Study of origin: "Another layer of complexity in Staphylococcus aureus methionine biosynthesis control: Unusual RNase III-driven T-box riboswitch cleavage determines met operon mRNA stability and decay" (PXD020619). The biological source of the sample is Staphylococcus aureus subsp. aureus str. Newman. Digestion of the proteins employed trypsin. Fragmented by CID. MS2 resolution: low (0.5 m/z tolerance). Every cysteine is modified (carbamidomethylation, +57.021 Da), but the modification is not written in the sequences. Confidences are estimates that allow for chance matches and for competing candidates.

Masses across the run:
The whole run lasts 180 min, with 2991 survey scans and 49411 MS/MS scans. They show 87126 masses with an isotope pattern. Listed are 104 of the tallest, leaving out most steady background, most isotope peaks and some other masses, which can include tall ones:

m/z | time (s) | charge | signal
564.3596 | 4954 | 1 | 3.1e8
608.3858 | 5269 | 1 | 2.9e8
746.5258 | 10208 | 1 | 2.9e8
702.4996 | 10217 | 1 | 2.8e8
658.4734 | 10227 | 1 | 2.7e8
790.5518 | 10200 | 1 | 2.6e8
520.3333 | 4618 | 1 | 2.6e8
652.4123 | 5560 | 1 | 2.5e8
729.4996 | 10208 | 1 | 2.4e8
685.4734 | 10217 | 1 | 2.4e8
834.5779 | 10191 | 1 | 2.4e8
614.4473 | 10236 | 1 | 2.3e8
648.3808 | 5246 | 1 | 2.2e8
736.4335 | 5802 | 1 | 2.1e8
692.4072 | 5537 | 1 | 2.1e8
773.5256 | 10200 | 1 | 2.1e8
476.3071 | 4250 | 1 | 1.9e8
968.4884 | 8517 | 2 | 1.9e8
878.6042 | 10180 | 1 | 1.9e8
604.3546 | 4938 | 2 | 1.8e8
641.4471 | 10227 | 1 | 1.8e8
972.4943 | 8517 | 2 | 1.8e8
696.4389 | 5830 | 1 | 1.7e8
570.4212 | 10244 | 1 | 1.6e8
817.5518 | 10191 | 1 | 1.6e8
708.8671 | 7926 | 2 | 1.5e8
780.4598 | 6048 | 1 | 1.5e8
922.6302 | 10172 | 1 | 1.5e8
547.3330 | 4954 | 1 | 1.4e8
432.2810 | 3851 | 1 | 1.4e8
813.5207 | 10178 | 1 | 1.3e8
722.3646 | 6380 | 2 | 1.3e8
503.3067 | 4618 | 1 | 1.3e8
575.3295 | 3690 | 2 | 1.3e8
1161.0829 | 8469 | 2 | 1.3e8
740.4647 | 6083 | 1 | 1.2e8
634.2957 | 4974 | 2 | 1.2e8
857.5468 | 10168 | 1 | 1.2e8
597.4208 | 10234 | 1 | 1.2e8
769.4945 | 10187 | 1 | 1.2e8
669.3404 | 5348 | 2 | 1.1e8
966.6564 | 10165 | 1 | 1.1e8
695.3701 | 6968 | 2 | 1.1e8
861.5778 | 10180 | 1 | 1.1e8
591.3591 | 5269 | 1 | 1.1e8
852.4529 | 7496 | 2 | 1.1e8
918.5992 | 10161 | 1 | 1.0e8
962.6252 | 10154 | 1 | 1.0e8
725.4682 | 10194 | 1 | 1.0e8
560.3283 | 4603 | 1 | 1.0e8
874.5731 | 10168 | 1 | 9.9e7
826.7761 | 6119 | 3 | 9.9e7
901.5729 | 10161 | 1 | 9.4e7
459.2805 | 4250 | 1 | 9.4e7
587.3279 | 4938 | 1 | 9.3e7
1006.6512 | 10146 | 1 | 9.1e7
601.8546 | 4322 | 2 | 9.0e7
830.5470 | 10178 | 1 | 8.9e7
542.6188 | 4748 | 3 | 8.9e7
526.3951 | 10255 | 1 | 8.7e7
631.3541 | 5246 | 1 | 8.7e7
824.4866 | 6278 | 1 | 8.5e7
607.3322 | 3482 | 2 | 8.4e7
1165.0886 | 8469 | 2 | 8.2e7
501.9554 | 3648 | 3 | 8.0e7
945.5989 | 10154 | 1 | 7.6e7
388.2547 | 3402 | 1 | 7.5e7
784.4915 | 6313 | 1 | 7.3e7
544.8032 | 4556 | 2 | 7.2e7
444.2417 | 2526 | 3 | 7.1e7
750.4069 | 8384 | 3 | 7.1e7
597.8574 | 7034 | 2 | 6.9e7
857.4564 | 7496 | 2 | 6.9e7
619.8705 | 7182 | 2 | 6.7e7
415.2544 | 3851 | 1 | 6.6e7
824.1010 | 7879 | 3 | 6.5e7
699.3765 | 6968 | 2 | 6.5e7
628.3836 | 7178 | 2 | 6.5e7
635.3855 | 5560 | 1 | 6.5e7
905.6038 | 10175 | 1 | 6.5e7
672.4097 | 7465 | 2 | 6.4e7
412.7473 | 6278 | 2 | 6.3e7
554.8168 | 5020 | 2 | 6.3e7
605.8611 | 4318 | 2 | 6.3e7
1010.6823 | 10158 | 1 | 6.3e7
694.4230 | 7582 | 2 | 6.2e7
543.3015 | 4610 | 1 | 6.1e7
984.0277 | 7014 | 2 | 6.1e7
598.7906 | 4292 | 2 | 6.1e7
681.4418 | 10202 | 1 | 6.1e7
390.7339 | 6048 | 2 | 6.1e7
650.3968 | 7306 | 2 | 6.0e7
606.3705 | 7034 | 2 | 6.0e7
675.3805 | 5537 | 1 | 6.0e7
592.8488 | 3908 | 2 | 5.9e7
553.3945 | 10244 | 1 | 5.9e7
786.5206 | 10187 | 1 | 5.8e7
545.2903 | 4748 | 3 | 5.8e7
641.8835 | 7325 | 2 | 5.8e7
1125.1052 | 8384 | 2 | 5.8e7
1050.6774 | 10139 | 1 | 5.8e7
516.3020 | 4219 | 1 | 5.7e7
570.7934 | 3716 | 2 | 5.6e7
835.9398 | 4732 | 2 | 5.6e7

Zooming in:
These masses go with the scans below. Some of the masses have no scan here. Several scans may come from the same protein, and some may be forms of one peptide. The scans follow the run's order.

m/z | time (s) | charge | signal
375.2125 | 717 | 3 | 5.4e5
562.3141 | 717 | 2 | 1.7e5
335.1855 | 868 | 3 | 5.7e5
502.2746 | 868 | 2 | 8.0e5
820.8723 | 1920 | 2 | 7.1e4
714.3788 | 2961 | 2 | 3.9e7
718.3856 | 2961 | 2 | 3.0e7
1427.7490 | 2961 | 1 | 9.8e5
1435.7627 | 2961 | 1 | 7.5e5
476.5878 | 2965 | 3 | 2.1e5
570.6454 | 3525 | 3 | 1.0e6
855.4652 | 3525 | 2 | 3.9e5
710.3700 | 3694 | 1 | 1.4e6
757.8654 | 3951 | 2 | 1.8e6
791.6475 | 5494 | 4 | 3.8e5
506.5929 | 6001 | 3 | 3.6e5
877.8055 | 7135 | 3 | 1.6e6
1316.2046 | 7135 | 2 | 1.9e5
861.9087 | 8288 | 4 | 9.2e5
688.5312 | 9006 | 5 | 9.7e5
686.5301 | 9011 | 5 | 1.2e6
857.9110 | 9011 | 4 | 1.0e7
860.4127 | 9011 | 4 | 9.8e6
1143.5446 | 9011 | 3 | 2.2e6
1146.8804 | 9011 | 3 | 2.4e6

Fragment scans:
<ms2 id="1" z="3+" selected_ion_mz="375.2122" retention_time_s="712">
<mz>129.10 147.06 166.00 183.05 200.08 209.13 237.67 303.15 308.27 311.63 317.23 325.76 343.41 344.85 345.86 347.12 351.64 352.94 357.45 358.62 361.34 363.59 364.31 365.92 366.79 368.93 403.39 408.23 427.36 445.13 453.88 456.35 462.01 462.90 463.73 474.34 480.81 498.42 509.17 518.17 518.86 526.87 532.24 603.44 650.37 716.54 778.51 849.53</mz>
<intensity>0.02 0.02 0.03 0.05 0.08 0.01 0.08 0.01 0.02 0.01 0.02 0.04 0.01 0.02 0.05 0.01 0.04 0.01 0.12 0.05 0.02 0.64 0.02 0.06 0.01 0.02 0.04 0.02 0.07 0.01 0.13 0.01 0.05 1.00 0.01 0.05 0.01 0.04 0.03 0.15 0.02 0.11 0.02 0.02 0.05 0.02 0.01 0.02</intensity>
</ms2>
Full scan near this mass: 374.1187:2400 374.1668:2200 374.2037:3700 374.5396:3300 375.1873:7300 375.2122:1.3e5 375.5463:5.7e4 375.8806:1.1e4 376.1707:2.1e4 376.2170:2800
Putative IDs:
1. AQAHIEAGAKK | 99%
Assigned peaks:
- y1-H2O, 129.10
- b2-NH3, 183.05
- b2, 200.08
- y5^2+, 237.67
- b6^2+, 325.76
- b7^2+, 361.34
- y4, 403.39
- y8^2+, 427.36
- y9-H2O^2+, 453.88
- y9^2+, 462.90
- y5, 474.34
- y10-H2O^2+ or y10-NH3^2+, 518.17
- y10^2+, 526.87
- y6, 603.44
- b6, 650.37

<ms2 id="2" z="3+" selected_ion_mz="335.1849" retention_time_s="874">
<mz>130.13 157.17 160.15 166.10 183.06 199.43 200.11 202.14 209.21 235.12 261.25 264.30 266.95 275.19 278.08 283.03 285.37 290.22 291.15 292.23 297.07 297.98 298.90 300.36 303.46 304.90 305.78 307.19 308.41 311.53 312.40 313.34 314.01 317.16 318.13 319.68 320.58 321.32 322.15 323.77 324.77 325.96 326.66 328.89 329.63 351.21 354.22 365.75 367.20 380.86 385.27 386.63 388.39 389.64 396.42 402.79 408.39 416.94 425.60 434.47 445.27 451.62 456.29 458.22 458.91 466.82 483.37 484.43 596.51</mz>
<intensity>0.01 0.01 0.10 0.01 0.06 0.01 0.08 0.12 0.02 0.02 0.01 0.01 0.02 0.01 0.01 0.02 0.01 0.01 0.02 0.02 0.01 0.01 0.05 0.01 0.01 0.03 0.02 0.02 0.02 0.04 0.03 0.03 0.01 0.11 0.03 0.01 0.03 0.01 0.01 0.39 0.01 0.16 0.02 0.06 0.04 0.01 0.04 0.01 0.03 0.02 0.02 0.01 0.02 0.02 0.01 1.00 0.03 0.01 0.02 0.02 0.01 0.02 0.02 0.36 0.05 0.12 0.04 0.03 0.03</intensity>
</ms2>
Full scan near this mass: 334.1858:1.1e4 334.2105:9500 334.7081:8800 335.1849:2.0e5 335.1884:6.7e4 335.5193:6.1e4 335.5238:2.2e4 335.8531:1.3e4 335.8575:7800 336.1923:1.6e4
Against scan 1, this peptide measures about 120.08 Da lighter. The peaks in common include that scan's b2 and b6^2+. Moved by the same mass, divided by the ion's charge: that scan's y5 to 354.22 (y4 here), y6 to 483.37 (y5 here), y9^2+ to 402.79 (y8^2+ here), y10^2+ to 466.82 (y9^2+ here).
Putative IDs:
1. AQAHIEAGAK[+8.0142] | 99%
Assigned peaks:
- b2, 200.11
- y6^2+, 298.90
- b6^2+, 325.96
- y4, 354.22
- y8^2+, 402.79
- b4, 408.39
- y9^2+, 466.82
- y5, 483.37
- y6, 596.51

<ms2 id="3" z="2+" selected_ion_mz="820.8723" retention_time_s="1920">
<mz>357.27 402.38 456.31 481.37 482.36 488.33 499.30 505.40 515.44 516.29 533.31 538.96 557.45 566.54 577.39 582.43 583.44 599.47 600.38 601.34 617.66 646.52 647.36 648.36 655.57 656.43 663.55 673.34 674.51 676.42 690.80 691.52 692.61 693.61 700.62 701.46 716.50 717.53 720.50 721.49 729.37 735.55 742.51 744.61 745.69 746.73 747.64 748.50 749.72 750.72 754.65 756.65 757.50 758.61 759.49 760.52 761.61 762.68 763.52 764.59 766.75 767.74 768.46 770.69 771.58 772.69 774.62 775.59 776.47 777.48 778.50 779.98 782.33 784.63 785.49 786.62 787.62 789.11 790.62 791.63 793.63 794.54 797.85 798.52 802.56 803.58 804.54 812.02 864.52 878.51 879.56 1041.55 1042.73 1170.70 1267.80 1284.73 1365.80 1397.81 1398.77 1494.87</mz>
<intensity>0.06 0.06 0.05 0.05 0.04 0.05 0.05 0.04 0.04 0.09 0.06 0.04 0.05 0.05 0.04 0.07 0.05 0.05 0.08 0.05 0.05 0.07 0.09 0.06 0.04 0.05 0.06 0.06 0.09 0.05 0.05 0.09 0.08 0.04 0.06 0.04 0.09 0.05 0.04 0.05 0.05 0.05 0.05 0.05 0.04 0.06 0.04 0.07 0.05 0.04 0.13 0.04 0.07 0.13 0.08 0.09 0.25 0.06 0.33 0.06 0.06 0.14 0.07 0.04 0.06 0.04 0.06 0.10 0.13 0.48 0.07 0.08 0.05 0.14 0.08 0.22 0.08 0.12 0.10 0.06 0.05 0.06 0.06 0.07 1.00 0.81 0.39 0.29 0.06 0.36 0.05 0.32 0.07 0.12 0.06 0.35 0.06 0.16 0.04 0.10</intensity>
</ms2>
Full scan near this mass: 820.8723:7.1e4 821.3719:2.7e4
Putative IDs:
1. DKINEYTGSNNEEK | 99%
Assigned peaks:
- b5-H2O, 582.43
- b5, 600.38
- y6, 720.50
- a6, 735.55
- y13-H2O^2+, 754.65
- y7-NH3, 760.52
- b6, 763.52
- b6 13C, 764.59
- y7, 777.48
- y7 13C, 778.50
- prec-H2O^2+, 812.02
- b7, 864.52
- y8, 878.51
- y8 13C, 879.56
- y9, 1041.55
- y9 13C, 1042.73
- y10, 1170.70
- y11, 1284.73
- b12, 1365.80
- y12, 1397.81
- y12 13C, 1398.77
- b13, 1494.87

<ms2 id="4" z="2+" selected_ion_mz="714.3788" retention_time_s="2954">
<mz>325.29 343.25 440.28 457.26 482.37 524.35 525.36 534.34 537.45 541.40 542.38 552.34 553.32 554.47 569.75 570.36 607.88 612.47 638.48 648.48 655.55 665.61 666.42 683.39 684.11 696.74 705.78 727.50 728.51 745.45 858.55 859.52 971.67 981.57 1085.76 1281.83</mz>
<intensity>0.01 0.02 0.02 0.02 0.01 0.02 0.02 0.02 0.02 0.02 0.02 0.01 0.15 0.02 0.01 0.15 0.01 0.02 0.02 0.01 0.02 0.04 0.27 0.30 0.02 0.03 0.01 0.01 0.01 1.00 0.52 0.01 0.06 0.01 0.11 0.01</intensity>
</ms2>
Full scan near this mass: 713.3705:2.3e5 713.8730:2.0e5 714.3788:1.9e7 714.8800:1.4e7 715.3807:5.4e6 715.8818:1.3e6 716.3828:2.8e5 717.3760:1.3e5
Putative IDs:
1. AAAENIIPNSTGAAK | 99%
Assigned peaks:
- b5-NH3, 440.28
- y6, 534.34
- b6-NH3, 553.32
- b6-NH3 13C, 554.47
- b6, 570.36
- a7, 655.55
- b7-H2O, 665.61
- b7-NH3, 666.42
- b7, 683.39
- y8, 745.45
- y9, 858.55
- y9 13C, 859.52
- y10, 971.67
- b10, 981.57
- y11, 1085.76

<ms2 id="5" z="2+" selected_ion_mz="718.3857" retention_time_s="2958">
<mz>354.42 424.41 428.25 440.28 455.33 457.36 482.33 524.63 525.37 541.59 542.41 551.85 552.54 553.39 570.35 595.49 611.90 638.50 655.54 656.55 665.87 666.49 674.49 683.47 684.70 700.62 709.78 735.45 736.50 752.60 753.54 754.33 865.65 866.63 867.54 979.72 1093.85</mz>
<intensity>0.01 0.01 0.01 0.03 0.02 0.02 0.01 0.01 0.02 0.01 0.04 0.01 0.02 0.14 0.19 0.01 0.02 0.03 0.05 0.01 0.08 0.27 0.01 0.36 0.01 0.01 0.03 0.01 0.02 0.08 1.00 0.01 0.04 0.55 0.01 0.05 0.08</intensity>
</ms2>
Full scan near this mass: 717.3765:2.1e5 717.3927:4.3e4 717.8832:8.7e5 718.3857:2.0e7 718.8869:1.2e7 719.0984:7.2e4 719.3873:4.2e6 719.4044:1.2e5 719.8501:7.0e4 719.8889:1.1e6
Against scan 4, the neutral mass is about 8.01 Da heavier. The peaks in common include scan 4's b6 and b7. Moved by the same mass: scan 4's y8 to 753.54, y9 to 866.63, y10 to 979.72, y11 to 1093.85.
Putative IDs:
1. AAAENIIPNSTGAAK[+8.0142] | 99%
Assigned peaks:
- b5-NH3, 440.28
- y6-NH3, 525.37
- b6-NH3, 553.39
- b6, 570.35
- y7-H2O, 638.50
- a7, 655.54
- b7-NH3, 666.49
- b7, 683.47
- y8-NH3, 736.50
- a8, 752.60
- y8, 753.54
- y9, 866.63
- y9 13C, 867.54
- y10, 979.72
- y11, 1093.85

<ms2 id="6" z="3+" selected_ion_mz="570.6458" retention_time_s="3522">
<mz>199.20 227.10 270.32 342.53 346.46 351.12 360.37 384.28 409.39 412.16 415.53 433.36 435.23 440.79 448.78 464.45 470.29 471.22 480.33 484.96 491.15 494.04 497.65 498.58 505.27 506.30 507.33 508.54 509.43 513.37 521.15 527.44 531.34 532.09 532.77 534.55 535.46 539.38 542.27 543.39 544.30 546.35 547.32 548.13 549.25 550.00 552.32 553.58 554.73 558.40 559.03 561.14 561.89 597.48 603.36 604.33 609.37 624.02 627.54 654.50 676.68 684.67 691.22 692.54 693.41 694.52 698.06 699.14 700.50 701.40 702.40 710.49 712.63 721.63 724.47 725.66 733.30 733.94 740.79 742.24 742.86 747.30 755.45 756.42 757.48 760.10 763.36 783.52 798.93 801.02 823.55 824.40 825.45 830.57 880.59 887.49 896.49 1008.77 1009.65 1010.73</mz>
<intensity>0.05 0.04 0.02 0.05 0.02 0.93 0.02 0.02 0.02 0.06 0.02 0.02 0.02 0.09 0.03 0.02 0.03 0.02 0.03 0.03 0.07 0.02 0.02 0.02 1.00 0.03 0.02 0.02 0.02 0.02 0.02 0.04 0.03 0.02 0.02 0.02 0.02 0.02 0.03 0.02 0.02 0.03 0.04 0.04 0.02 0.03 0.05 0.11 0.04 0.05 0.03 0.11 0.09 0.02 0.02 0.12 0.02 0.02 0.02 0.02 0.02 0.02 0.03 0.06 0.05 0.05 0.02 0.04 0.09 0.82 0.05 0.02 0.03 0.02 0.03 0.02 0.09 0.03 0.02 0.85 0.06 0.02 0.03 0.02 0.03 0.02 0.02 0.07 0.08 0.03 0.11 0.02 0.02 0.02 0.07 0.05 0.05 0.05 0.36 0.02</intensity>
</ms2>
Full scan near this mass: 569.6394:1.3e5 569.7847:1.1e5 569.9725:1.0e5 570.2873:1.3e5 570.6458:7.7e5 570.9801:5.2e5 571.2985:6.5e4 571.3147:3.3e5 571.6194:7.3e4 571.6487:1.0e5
Putative IDs:
1. IIAR[+10.0083]PYVGEPGNFTR[+10.0083] | 99%
Assigned peaks:
- a2, 199.20
- y6^2+, 351.12
- b8^2+, 440.79
- b9^2+, 505.27
- y4, 547.32
- b10^2+, 553.58
- y5, 604.33
- y6, 701.40
- y6 13C, 702.40
- b6, 724.47
- y13-H2O^2+, 733.30
- y13^2+, 742.24
- y14^2+, 798.93
- b7, 823.55
- b7 13C, 824.40
- b8, 880.59
- y8, 887.49
- b9, 1009.65
- b9 13C, 1010.73

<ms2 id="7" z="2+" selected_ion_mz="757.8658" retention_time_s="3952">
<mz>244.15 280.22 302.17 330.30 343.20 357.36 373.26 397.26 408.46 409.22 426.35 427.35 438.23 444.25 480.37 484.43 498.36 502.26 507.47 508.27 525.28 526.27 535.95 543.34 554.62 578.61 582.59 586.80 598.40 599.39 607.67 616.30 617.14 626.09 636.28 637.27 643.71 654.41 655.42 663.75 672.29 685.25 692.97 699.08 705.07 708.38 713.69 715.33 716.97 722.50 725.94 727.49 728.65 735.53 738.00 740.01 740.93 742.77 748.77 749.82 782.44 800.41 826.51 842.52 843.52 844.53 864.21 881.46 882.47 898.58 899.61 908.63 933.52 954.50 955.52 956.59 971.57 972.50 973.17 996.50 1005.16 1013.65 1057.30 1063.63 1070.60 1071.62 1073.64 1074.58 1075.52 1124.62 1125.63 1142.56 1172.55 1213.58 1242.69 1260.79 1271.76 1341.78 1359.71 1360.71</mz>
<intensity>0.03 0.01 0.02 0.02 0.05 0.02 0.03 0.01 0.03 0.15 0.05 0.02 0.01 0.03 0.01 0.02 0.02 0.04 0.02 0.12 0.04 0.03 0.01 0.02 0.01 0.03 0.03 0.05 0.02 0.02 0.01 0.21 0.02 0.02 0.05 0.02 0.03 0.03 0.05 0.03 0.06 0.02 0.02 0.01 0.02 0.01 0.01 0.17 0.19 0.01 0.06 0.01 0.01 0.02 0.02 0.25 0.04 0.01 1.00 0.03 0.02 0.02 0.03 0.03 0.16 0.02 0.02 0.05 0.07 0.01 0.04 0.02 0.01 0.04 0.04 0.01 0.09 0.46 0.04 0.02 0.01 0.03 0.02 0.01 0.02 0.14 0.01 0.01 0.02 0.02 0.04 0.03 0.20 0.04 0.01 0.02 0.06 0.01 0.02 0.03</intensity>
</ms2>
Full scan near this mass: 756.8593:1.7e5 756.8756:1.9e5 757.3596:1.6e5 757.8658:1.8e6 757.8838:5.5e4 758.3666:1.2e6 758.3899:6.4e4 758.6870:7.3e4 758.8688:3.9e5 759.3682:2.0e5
Putative IDs:
1. QDVTVEQVNEAM[+15.9949]K[+8.0142] | 99%
Assigned peaks:
- b2, 244.15
- b3, 343.20
- y3, 373.26
- b4-H2O, 426.35
- b4, 444.25
- y4, 502.26
- b5-H2O, 525.28
- y10^2+, 586.80
- y5, 616.30
- y5 13C, 617.14
- b6-H2O, 654.41
- b6-NH3, 655.42
- b6, 672.29
- y6, 715.33
- prec-H2O^2+, 748.77
- b7-H2O, 782.44
- y7-NH3, 826.51
- y7, 843.52
- y7 13C, 844.53
- b8-H2O, 881.46
- b8-NH3, 882.47
- b8, 899.61
- y8-H2O, 954.50
- y8, 972.50
- b9, 1013.65
- y9, 1071.62
- b10-H2O, 1124.62
- b10-NH3, 1125.63
- b10, 1142.56
- y10, 1172.55
- b11, 1213.58
- y11, 1271.76
- b12, 1360.71

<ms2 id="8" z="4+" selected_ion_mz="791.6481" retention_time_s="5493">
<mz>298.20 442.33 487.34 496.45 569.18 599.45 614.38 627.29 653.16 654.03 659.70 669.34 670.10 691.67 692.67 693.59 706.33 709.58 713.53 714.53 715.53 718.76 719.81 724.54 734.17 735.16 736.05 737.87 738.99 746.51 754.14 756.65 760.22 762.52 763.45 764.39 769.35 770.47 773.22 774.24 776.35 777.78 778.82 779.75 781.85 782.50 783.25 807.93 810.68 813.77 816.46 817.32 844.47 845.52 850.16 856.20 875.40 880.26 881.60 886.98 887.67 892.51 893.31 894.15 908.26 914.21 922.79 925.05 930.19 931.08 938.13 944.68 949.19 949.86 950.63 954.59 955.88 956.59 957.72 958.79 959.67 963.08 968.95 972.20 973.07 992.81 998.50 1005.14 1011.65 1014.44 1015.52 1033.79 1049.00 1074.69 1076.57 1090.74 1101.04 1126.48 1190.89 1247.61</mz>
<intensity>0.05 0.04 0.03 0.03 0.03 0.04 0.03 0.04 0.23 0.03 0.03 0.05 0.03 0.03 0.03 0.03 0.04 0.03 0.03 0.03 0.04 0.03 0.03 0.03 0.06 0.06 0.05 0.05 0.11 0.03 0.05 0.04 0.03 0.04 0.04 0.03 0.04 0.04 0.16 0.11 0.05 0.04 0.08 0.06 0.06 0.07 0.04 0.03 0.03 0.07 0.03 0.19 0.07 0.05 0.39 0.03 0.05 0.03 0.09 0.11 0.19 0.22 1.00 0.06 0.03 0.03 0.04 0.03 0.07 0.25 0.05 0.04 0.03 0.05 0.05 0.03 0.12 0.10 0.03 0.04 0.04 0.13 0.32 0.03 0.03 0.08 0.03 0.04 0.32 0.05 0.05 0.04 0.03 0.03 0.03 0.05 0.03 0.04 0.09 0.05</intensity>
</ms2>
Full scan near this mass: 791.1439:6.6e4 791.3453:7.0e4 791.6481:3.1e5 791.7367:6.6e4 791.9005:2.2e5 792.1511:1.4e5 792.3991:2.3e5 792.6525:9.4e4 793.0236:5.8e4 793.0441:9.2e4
Putative IDs:
1. MGANIEVDEGTATIK[+8.0142]PSTLHGAEVYASDLR[+10.0083] | 99%
Assigned peaks:
- y2, 298.20
- b5, 487.34
- y23^3+, 817.32
- y24^3+, 850.16
- y16^2+, 881.60
- y25^3+, 893.31
- y26^3+, 931.08
- y27-H2O^3+, 963.08
- b19^2+ or y27^3+, 968.95
- y29^3+, 1011.65

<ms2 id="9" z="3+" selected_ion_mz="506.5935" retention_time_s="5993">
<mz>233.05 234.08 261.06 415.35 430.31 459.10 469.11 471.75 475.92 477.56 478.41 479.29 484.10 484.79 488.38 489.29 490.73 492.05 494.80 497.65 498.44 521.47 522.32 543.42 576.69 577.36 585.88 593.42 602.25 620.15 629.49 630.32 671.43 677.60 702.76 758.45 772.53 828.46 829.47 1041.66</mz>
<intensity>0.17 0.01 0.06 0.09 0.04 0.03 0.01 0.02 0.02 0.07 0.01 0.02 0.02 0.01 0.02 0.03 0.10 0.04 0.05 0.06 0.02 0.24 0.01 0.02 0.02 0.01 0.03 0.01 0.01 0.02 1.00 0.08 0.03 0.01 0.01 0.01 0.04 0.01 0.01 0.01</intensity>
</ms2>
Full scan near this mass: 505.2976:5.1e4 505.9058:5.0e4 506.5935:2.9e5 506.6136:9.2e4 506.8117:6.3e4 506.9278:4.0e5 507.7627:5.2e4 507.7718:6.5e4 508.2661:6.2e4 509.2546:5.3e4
Putative IDs:
1. [+26.0157]-SFSEPDASKLPWK | 80%
Assigned peaks:
- a2, 233.05
- b2, 261.06
- y7^2+ or b8-H2O^2+, 415.35
- y3, 430.31
- b4-H2O, 459.10
- b9^2+, 488.38
- y9^2+, 521.47
- y4, 543.42
- y10^2+, 585.88
- y11^2+, 629.49
- y5, 671.43
- y9, 1041.66

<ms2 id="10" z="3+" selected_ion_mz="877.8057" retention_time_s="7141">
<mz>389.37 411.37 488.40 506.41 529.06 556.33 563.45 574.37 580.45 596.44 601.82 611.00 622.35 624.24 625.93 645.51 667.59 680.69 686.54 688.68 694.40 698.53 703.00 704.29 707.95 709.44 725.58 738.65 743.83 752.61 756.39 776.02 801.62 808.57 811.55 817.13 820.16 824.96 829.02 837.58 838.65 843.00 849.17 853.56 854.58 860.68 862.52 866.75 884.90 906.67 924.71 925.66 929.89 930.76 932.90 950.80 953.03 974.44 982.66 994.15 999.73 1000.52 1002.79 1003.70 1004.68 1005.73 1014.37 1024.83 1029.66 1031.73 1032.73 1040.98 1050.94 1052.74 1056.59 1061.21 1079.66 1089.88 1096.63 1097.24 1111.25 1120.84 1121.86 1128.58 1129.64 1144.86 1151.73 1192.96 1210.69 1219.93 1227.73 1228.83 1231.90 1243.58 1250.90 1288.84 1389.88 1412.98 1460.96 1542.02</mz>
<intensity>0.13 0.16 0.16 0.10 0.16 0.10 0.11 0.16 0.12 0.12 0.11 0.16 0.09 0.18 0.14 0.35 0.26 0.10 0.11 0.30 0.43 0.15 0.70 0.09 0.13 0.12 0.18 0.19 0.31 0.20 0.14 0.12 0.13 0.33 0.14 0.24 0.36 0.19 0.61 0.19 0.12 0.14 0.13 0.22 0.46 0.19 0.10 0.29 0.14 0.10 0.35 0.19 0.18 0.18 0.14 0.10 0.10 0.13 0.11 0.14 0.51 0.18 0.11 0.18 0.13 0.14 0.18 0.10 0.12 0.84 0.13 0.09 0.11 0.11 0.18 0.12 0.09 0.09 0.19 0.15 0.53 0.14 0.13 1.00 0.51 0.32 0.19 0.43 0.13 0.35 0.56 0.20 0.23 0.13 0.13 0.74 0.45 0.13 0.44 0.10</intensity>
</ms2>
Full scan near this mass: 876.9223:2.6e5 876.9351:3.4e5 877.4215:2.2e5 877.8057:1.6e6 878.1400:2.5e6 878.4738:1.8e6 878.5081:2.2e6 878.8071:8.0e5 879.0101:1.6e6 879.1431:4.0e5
Putative IDs:
1. LGLGNIDKLPVVNAVEQPEAYYTK | 99%
Assigned peaks:
- y3, 411.37
- y4, 574.37
- y5, 645.51
- b13^2+, 667.59
- b14^2+, 703.00
- b15-H2O^2+, 743.83
- b15^2+, 752.61
- b8, 811.55
- b16^2+, 817.13
- y7-H2O, 853.56
- y15^2+, 854.58
- b9-H2O, 906.67
- b9, 924.71
- b9 13C, 925.66
- b18^2+, 929.89
- b19^2+, 994.15
- y8, 999.73
- b10-H2O, 1003.70
- b20^2+, 1029.66
- b21^2+, 1111.25
- b11, 1120.84
- y9, 1128.58
- y9 13C, 1129.64
- b22^2+, 1192.96
- y10-NH3, 1210.69
- b12, 1219.93
- y10, 1227.73
- y10 13C, 1228.83
- b23^2+, 1243.58

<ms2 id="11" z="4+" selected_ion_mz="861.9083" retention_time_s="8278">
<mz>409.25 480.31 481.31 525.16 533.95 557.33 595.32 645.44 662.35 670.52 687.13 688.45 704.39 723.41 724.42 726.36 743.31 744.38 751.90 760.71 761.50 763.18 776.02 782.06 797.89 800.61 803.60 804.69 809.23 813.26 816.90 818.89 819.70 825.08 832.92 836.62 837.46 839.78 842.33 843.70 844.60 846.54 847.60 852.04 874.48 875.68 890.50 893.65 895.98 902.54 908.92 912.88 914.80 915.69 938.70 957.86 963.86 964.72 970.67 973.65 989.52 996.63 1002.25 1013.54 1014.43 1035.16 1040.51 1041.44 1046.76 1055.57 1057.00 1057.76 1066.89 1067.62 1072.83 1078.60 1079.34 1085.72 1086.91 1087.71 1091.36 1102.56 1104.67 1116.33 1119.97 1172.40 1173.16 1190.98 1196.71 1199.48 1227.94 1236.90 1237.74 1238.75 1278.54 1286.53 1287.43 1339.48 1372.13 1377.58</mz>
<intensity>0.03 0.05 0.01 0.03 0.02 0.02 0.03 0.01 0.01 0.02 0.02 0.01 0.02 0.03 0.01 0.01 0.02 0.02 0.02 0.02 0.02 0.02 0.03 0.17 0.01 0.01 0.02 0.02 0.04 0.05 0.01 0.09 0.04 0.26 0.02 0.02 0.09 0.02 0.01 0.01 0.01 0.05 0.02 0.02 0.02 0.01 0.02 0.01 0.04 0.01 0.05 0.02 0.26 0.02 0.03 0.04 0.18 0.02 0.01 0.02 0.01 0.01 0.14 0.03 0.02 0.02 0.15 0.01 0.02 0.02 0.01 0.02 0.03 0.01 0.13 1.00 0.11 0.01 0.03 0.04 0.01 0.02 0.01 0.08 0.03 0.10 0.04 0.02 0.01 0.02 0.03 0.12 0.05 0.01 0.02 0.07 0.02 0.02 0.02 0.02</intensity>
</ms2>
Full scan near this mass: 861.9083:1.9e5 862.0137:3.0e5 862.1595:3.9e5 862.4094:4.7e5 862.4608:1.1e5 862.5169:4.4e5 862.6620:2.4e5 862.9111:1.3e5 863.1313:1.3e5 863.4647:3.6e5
Putative IDs:
1. VLNDDFGLVEGLM[+15.9949]TTIHAYTGDQNTQDAPHR | 98%
Assigned peaks:
- y3, 409.25
- y4, 480.31
- y4 13C, 481.31
- y5, 595.32
- y6, 723.41
- y6 13C, 724.42
- b7-NH3, 744.38
- y21^3+, 782.06
- y22-H2O^3+, 818.89
- y22^3+, 825.08
- b8, 874.48
- y25^3+, 914.80
- y26^3+ or b18-NH3^2+, 963.86
- y27^3+, 1002.25
- y18^2+, 1013.54
- y28^3+, 1040.51
- y29^3+ or y19-NH3^2+, 1078.60
- y19^2+, 1086.91
- y30^3+, 1116.33
- y21^2+, 1172.40
- y22^2+, 1236.90

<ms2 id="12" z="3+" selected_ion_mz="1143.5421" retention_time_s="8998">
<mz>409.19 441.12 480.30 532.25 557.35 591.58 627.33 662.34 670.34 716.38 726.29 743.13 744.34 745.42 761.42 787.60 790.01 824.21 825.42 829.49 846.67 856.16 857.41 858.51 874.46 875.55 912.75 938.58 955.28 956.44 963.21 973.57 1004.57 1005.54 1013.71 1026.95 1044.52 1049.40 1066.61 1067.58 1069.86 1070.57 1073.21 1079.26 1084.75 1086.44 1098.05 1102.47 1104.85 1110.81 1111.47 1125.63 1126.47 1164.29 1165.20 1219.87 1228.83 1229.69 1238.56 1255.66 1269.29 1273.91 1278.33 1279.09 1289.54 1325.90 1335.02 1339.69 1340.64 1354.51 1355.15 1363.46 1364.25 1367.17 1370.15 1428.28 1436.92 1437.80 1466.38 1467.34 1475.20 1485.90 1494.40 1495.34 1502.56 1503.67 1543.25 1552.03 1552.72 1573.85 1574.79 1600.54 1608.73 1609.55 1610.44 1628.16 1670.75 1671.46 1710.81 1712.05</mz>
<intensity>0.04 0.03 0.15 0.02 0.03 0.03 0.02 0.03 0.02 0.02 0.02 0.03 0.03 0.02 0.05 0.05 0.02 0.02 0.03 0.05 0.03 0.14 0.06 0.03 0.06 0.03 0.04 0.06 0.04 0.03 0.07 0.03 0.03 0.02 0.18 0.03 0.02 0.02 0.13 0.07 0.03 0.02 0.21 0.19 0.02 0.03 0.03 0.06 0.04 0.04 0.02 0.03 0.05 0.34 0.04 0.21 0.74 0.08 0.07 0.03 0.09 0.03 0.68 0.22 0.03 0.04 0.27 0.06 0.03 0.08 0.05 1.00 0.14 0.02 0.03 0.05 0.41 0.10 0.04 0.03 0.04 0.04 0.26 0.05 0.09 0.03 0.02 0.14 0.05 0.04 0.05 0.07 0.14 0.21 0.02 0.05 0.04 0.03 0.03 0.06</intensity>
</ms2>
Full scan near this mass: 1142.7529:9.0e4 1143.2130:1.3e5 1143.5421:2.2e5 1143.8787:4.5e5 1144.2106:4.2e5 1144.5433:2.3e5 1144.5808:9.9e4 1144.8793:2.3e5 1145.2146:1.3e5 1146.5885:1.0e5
Compared with scan 11, this peptide measures about 16.00 Da lighter. The peaks in common include that scan's b8, y3, y4 and y18^2+. Moved by the same mass, divided by the ion's charge: that scan's y19^2+ to 1079.26, y21^2+ to 1164.29, y22^2+ to 1228.83.
Putative IDs:
1. VLNDDFGLVEGLMTTIHAYTGDQNTQDAPHR | 99%
Assigned peaks:
- y3, 409.19
- y4, 480.30
- b5, 557.35
- b7, 761.42
- y15^2+, 856.16
- b8, 874.46
- b8 13C, 875.55
- y8, 938.58
- y17^2+, 963.21
- b9, 973.57
- y18^2+, 1013.71
- y9, 1066.61
- y9 13C, 1067.58
- y29^3+, 1073.21
- y19^2+, 1079.26
- b10, 1102.47
- y21^2+, 1164.29
- y22-H2O^2+, 1219.87
- y22^2+, 1228.83
- y11, 1238.56
- b12-NH3, 1255.66
- y23-H2O^2+, 1269.29
- y23^2+, 1278.33
- y24^2+, 1335.02
- y12, 1339.69
- y12 13C, 1340.64
- y25^2+, 1363.46
- y26^2+, 1436.92
- b27^2+, 1475.20
- y27^2+, 1494.40
- y13, 1502.56
- y13 13C, 1503.67
- y28^2+, 1552.03
- y14, 1573.85
- y29^2+, 1608.73
- y15, 1710.81

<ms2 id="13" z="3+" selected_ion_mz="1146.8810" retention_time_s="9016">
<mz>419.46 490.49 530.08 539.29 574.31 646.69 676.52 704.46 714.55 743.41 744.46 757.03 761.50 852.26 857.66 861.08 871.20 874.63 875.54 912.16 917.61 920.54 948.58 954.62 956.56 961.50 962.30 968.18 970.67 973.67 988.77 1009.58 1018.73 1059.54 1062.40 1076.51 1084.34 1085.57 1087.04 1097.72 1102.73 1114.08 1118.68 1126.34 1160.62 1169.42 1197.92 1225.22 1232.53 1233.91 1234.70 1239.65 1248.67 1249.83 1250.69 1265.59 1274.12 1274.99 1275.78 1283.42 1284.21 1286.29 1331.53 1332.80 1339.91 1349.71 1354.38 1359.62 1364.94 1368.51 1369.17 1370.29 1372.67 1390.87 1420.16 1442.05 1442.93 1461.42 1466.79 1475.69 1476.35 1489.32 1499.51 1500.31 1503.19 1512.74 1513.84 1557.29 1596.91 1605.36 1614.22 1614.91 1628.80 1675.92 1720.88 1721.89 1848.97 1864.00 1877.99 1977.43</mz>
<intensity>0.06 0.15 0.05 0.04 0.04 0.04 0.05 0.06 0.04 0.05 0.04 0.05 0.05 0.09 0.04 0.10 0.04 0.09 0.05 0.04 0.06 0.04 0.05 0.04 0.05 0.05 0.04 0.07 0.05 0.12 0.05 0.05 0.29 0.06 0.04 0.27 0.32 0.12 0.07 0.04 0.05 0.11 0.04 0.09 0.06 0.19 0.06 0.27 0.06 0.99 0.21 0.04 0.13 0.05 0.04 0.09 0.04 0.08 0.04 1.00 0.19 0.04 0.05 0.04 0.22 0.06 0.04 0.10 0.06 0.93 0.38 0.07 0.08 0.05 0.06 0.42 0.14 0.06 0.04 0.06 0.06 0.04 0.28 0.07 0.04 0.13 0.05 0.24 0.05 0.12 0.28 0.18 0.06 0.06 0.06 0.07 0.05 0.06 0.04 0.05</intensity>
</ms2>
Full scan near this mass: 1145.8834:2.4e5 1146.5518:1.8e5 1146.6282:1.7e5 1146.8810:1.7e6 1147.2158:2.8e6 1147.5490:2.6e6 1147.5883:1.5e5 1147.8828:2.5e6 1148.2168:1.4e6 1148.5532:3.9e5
Against scan 12, the neutral mass is about 10.02 Da heavier. The peaks in common include scan 12's b7, b8, b9 and b10. Shifted by that mass: scan 12's y3 to 419.46, y4 to 490.49, y8 to 948.58, y9 to 1076.51, y11 to 1248.67.
Putative IDs:
1. VLNDDFGLVEGLMTTIHAYTGDQNTQDAPHR[+10.0083] | 99%
Assigned peaks:
- y3, 419.46
- y4, 490.49
- b6, 704.46
- b7-H2O, 743.41
- b7, 761.50
- y15^2+, 861.08
- b8, 874.63
- b8 13C, 875.54
- y16^2+, 917.61
- y8, 948.58
- b9-NH3, 956.56
- y17^2+, 968.18
- b9, 973.67
- y18^2+, 1018.73
- y9-NH3, 1059.54
- y9, 1076.51
- y19^2+, 1084.34
- b10, 1102.73
- y30^3+, 1114.08
- y21^2+, 1169.42
- y22^2+, 1233.91
- y11, 1248.67
- y11 13C, 1249.83
- y23^2+, 1283.42
- y24^2+, 1339.91
- y12, 1349.71
- y25-H2O^2+ or y25-NH3^2+, 1359.62
- y25^2+, 1368.51
- y26^2+, 1442.05
- y27^2+, 1499.51
- y13, 1512.74
- y13 13C, 1513.84
- y29^2+, 1614.22
- y15, 1720.88
- y15 13C, 1721.89

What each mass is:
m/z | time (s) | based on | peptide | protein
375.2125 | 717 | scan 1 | AQAHIEAGAKK | gapA
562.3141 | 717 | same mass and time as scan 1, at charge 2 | AQAHIEAGAKK | gapA
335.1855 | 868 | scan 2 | AQAHIEAGAK[+8.0142] | gapA
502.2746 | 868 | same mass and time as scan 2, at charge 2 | AQAHIEAGAK[+8.0142] | gapA
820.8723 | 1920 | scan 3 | DKINEYTGSNNEEK | Uncharacterized protein (A0A0H3KGW2)
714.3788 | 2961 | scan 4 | AAAENIIPNSTGAAK | gapA
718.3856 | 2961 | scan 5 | AAAENIIPNSTGAAK[+8.0142] | gapA
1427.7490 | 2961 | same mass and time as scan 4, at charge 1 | AAAENIIPNSTGAAK | gapA
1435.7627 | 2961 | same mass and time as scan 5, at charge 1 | AAAENIIPNSTGAAK[+8.0142] | gapA
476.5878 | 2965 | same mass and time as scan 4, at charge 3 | AAAENIIPNSTGAAK | gapA
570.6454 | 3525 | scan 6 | IIAR[+10.0083]PYVGEPGNFTR[+10.0083] | deoB
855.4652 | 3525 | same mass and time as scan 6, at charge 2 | IIAR[+10.0083]PYVGEPGNFTR[+10.0083] | deoB
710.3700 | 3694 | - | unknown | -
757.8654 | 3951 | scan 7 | QDVTVEQVNEAM[+15.9949]K[+8.0142] | gapA
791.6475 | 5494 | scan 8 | MGANIEVDEGTATIK[+8.0142]PSTLHGAEVYASDLR[+10.0083] | murA2
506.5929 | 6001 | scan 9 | [+26.0157]-SFSEPDASKLPWK (uncertain) | gapA, if the peptide is right
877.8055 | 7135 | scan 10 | LGLGNIDKLPVVNAVEQPEAYYTK | deoB
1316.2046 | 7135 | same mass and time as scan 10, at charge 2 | LGLGNIDKLPVVNAVEQPEAYYTK | deoB
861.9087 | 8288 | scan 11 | VLNDDFGLVEGLM[+15.9949]TTIHAYTGDQNTQDAPHR | gapA
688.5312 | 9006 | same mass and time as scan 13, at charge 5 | VLNDDFGLVEGLMTTIHAYTGDQNTQDAPHR[+10.0083] | gapA
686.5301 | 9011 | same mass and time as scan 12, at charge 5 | VLNDDFGLVEGLMTTIHAYTGDQNTQDAPHR | gapA
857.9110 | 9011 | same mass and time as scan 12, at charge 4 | VLNDDFGLVEGLMTTIHAYTGDQNTQDAPHR | gapA
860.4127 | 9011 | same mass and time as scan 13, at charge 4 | VLNDDFGLVEGLMTTIHAYTGDQNTQDAPHR[+10.0083] | gapA
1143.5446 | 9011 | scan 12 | VLNDDFGLVEGLMTTIHAYTGDQNTQDAPHR | gapA
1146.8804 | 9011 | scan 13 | VLNDDFGLVEGLMTTIHAYTGDQNTQDAPHR[+10.0083] | gapA

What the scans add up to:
- Scans 1, 2, 4, 5, 7, 11, 12 and 13: 5 peptides of Glyceraldehyde-3-phosphate dehydrogenase (gapA, P0A038). These scans cover residues 106-116, 162-192, 201-215 and 252-264 of its 336 residues. Scan 9 may belong here too.
- Scans 6 and 10: 2 peptides of Phosphopentomutase (deoB, A6QDC3). These scans cover residues 52-75 and 194-208 of its 392 residues.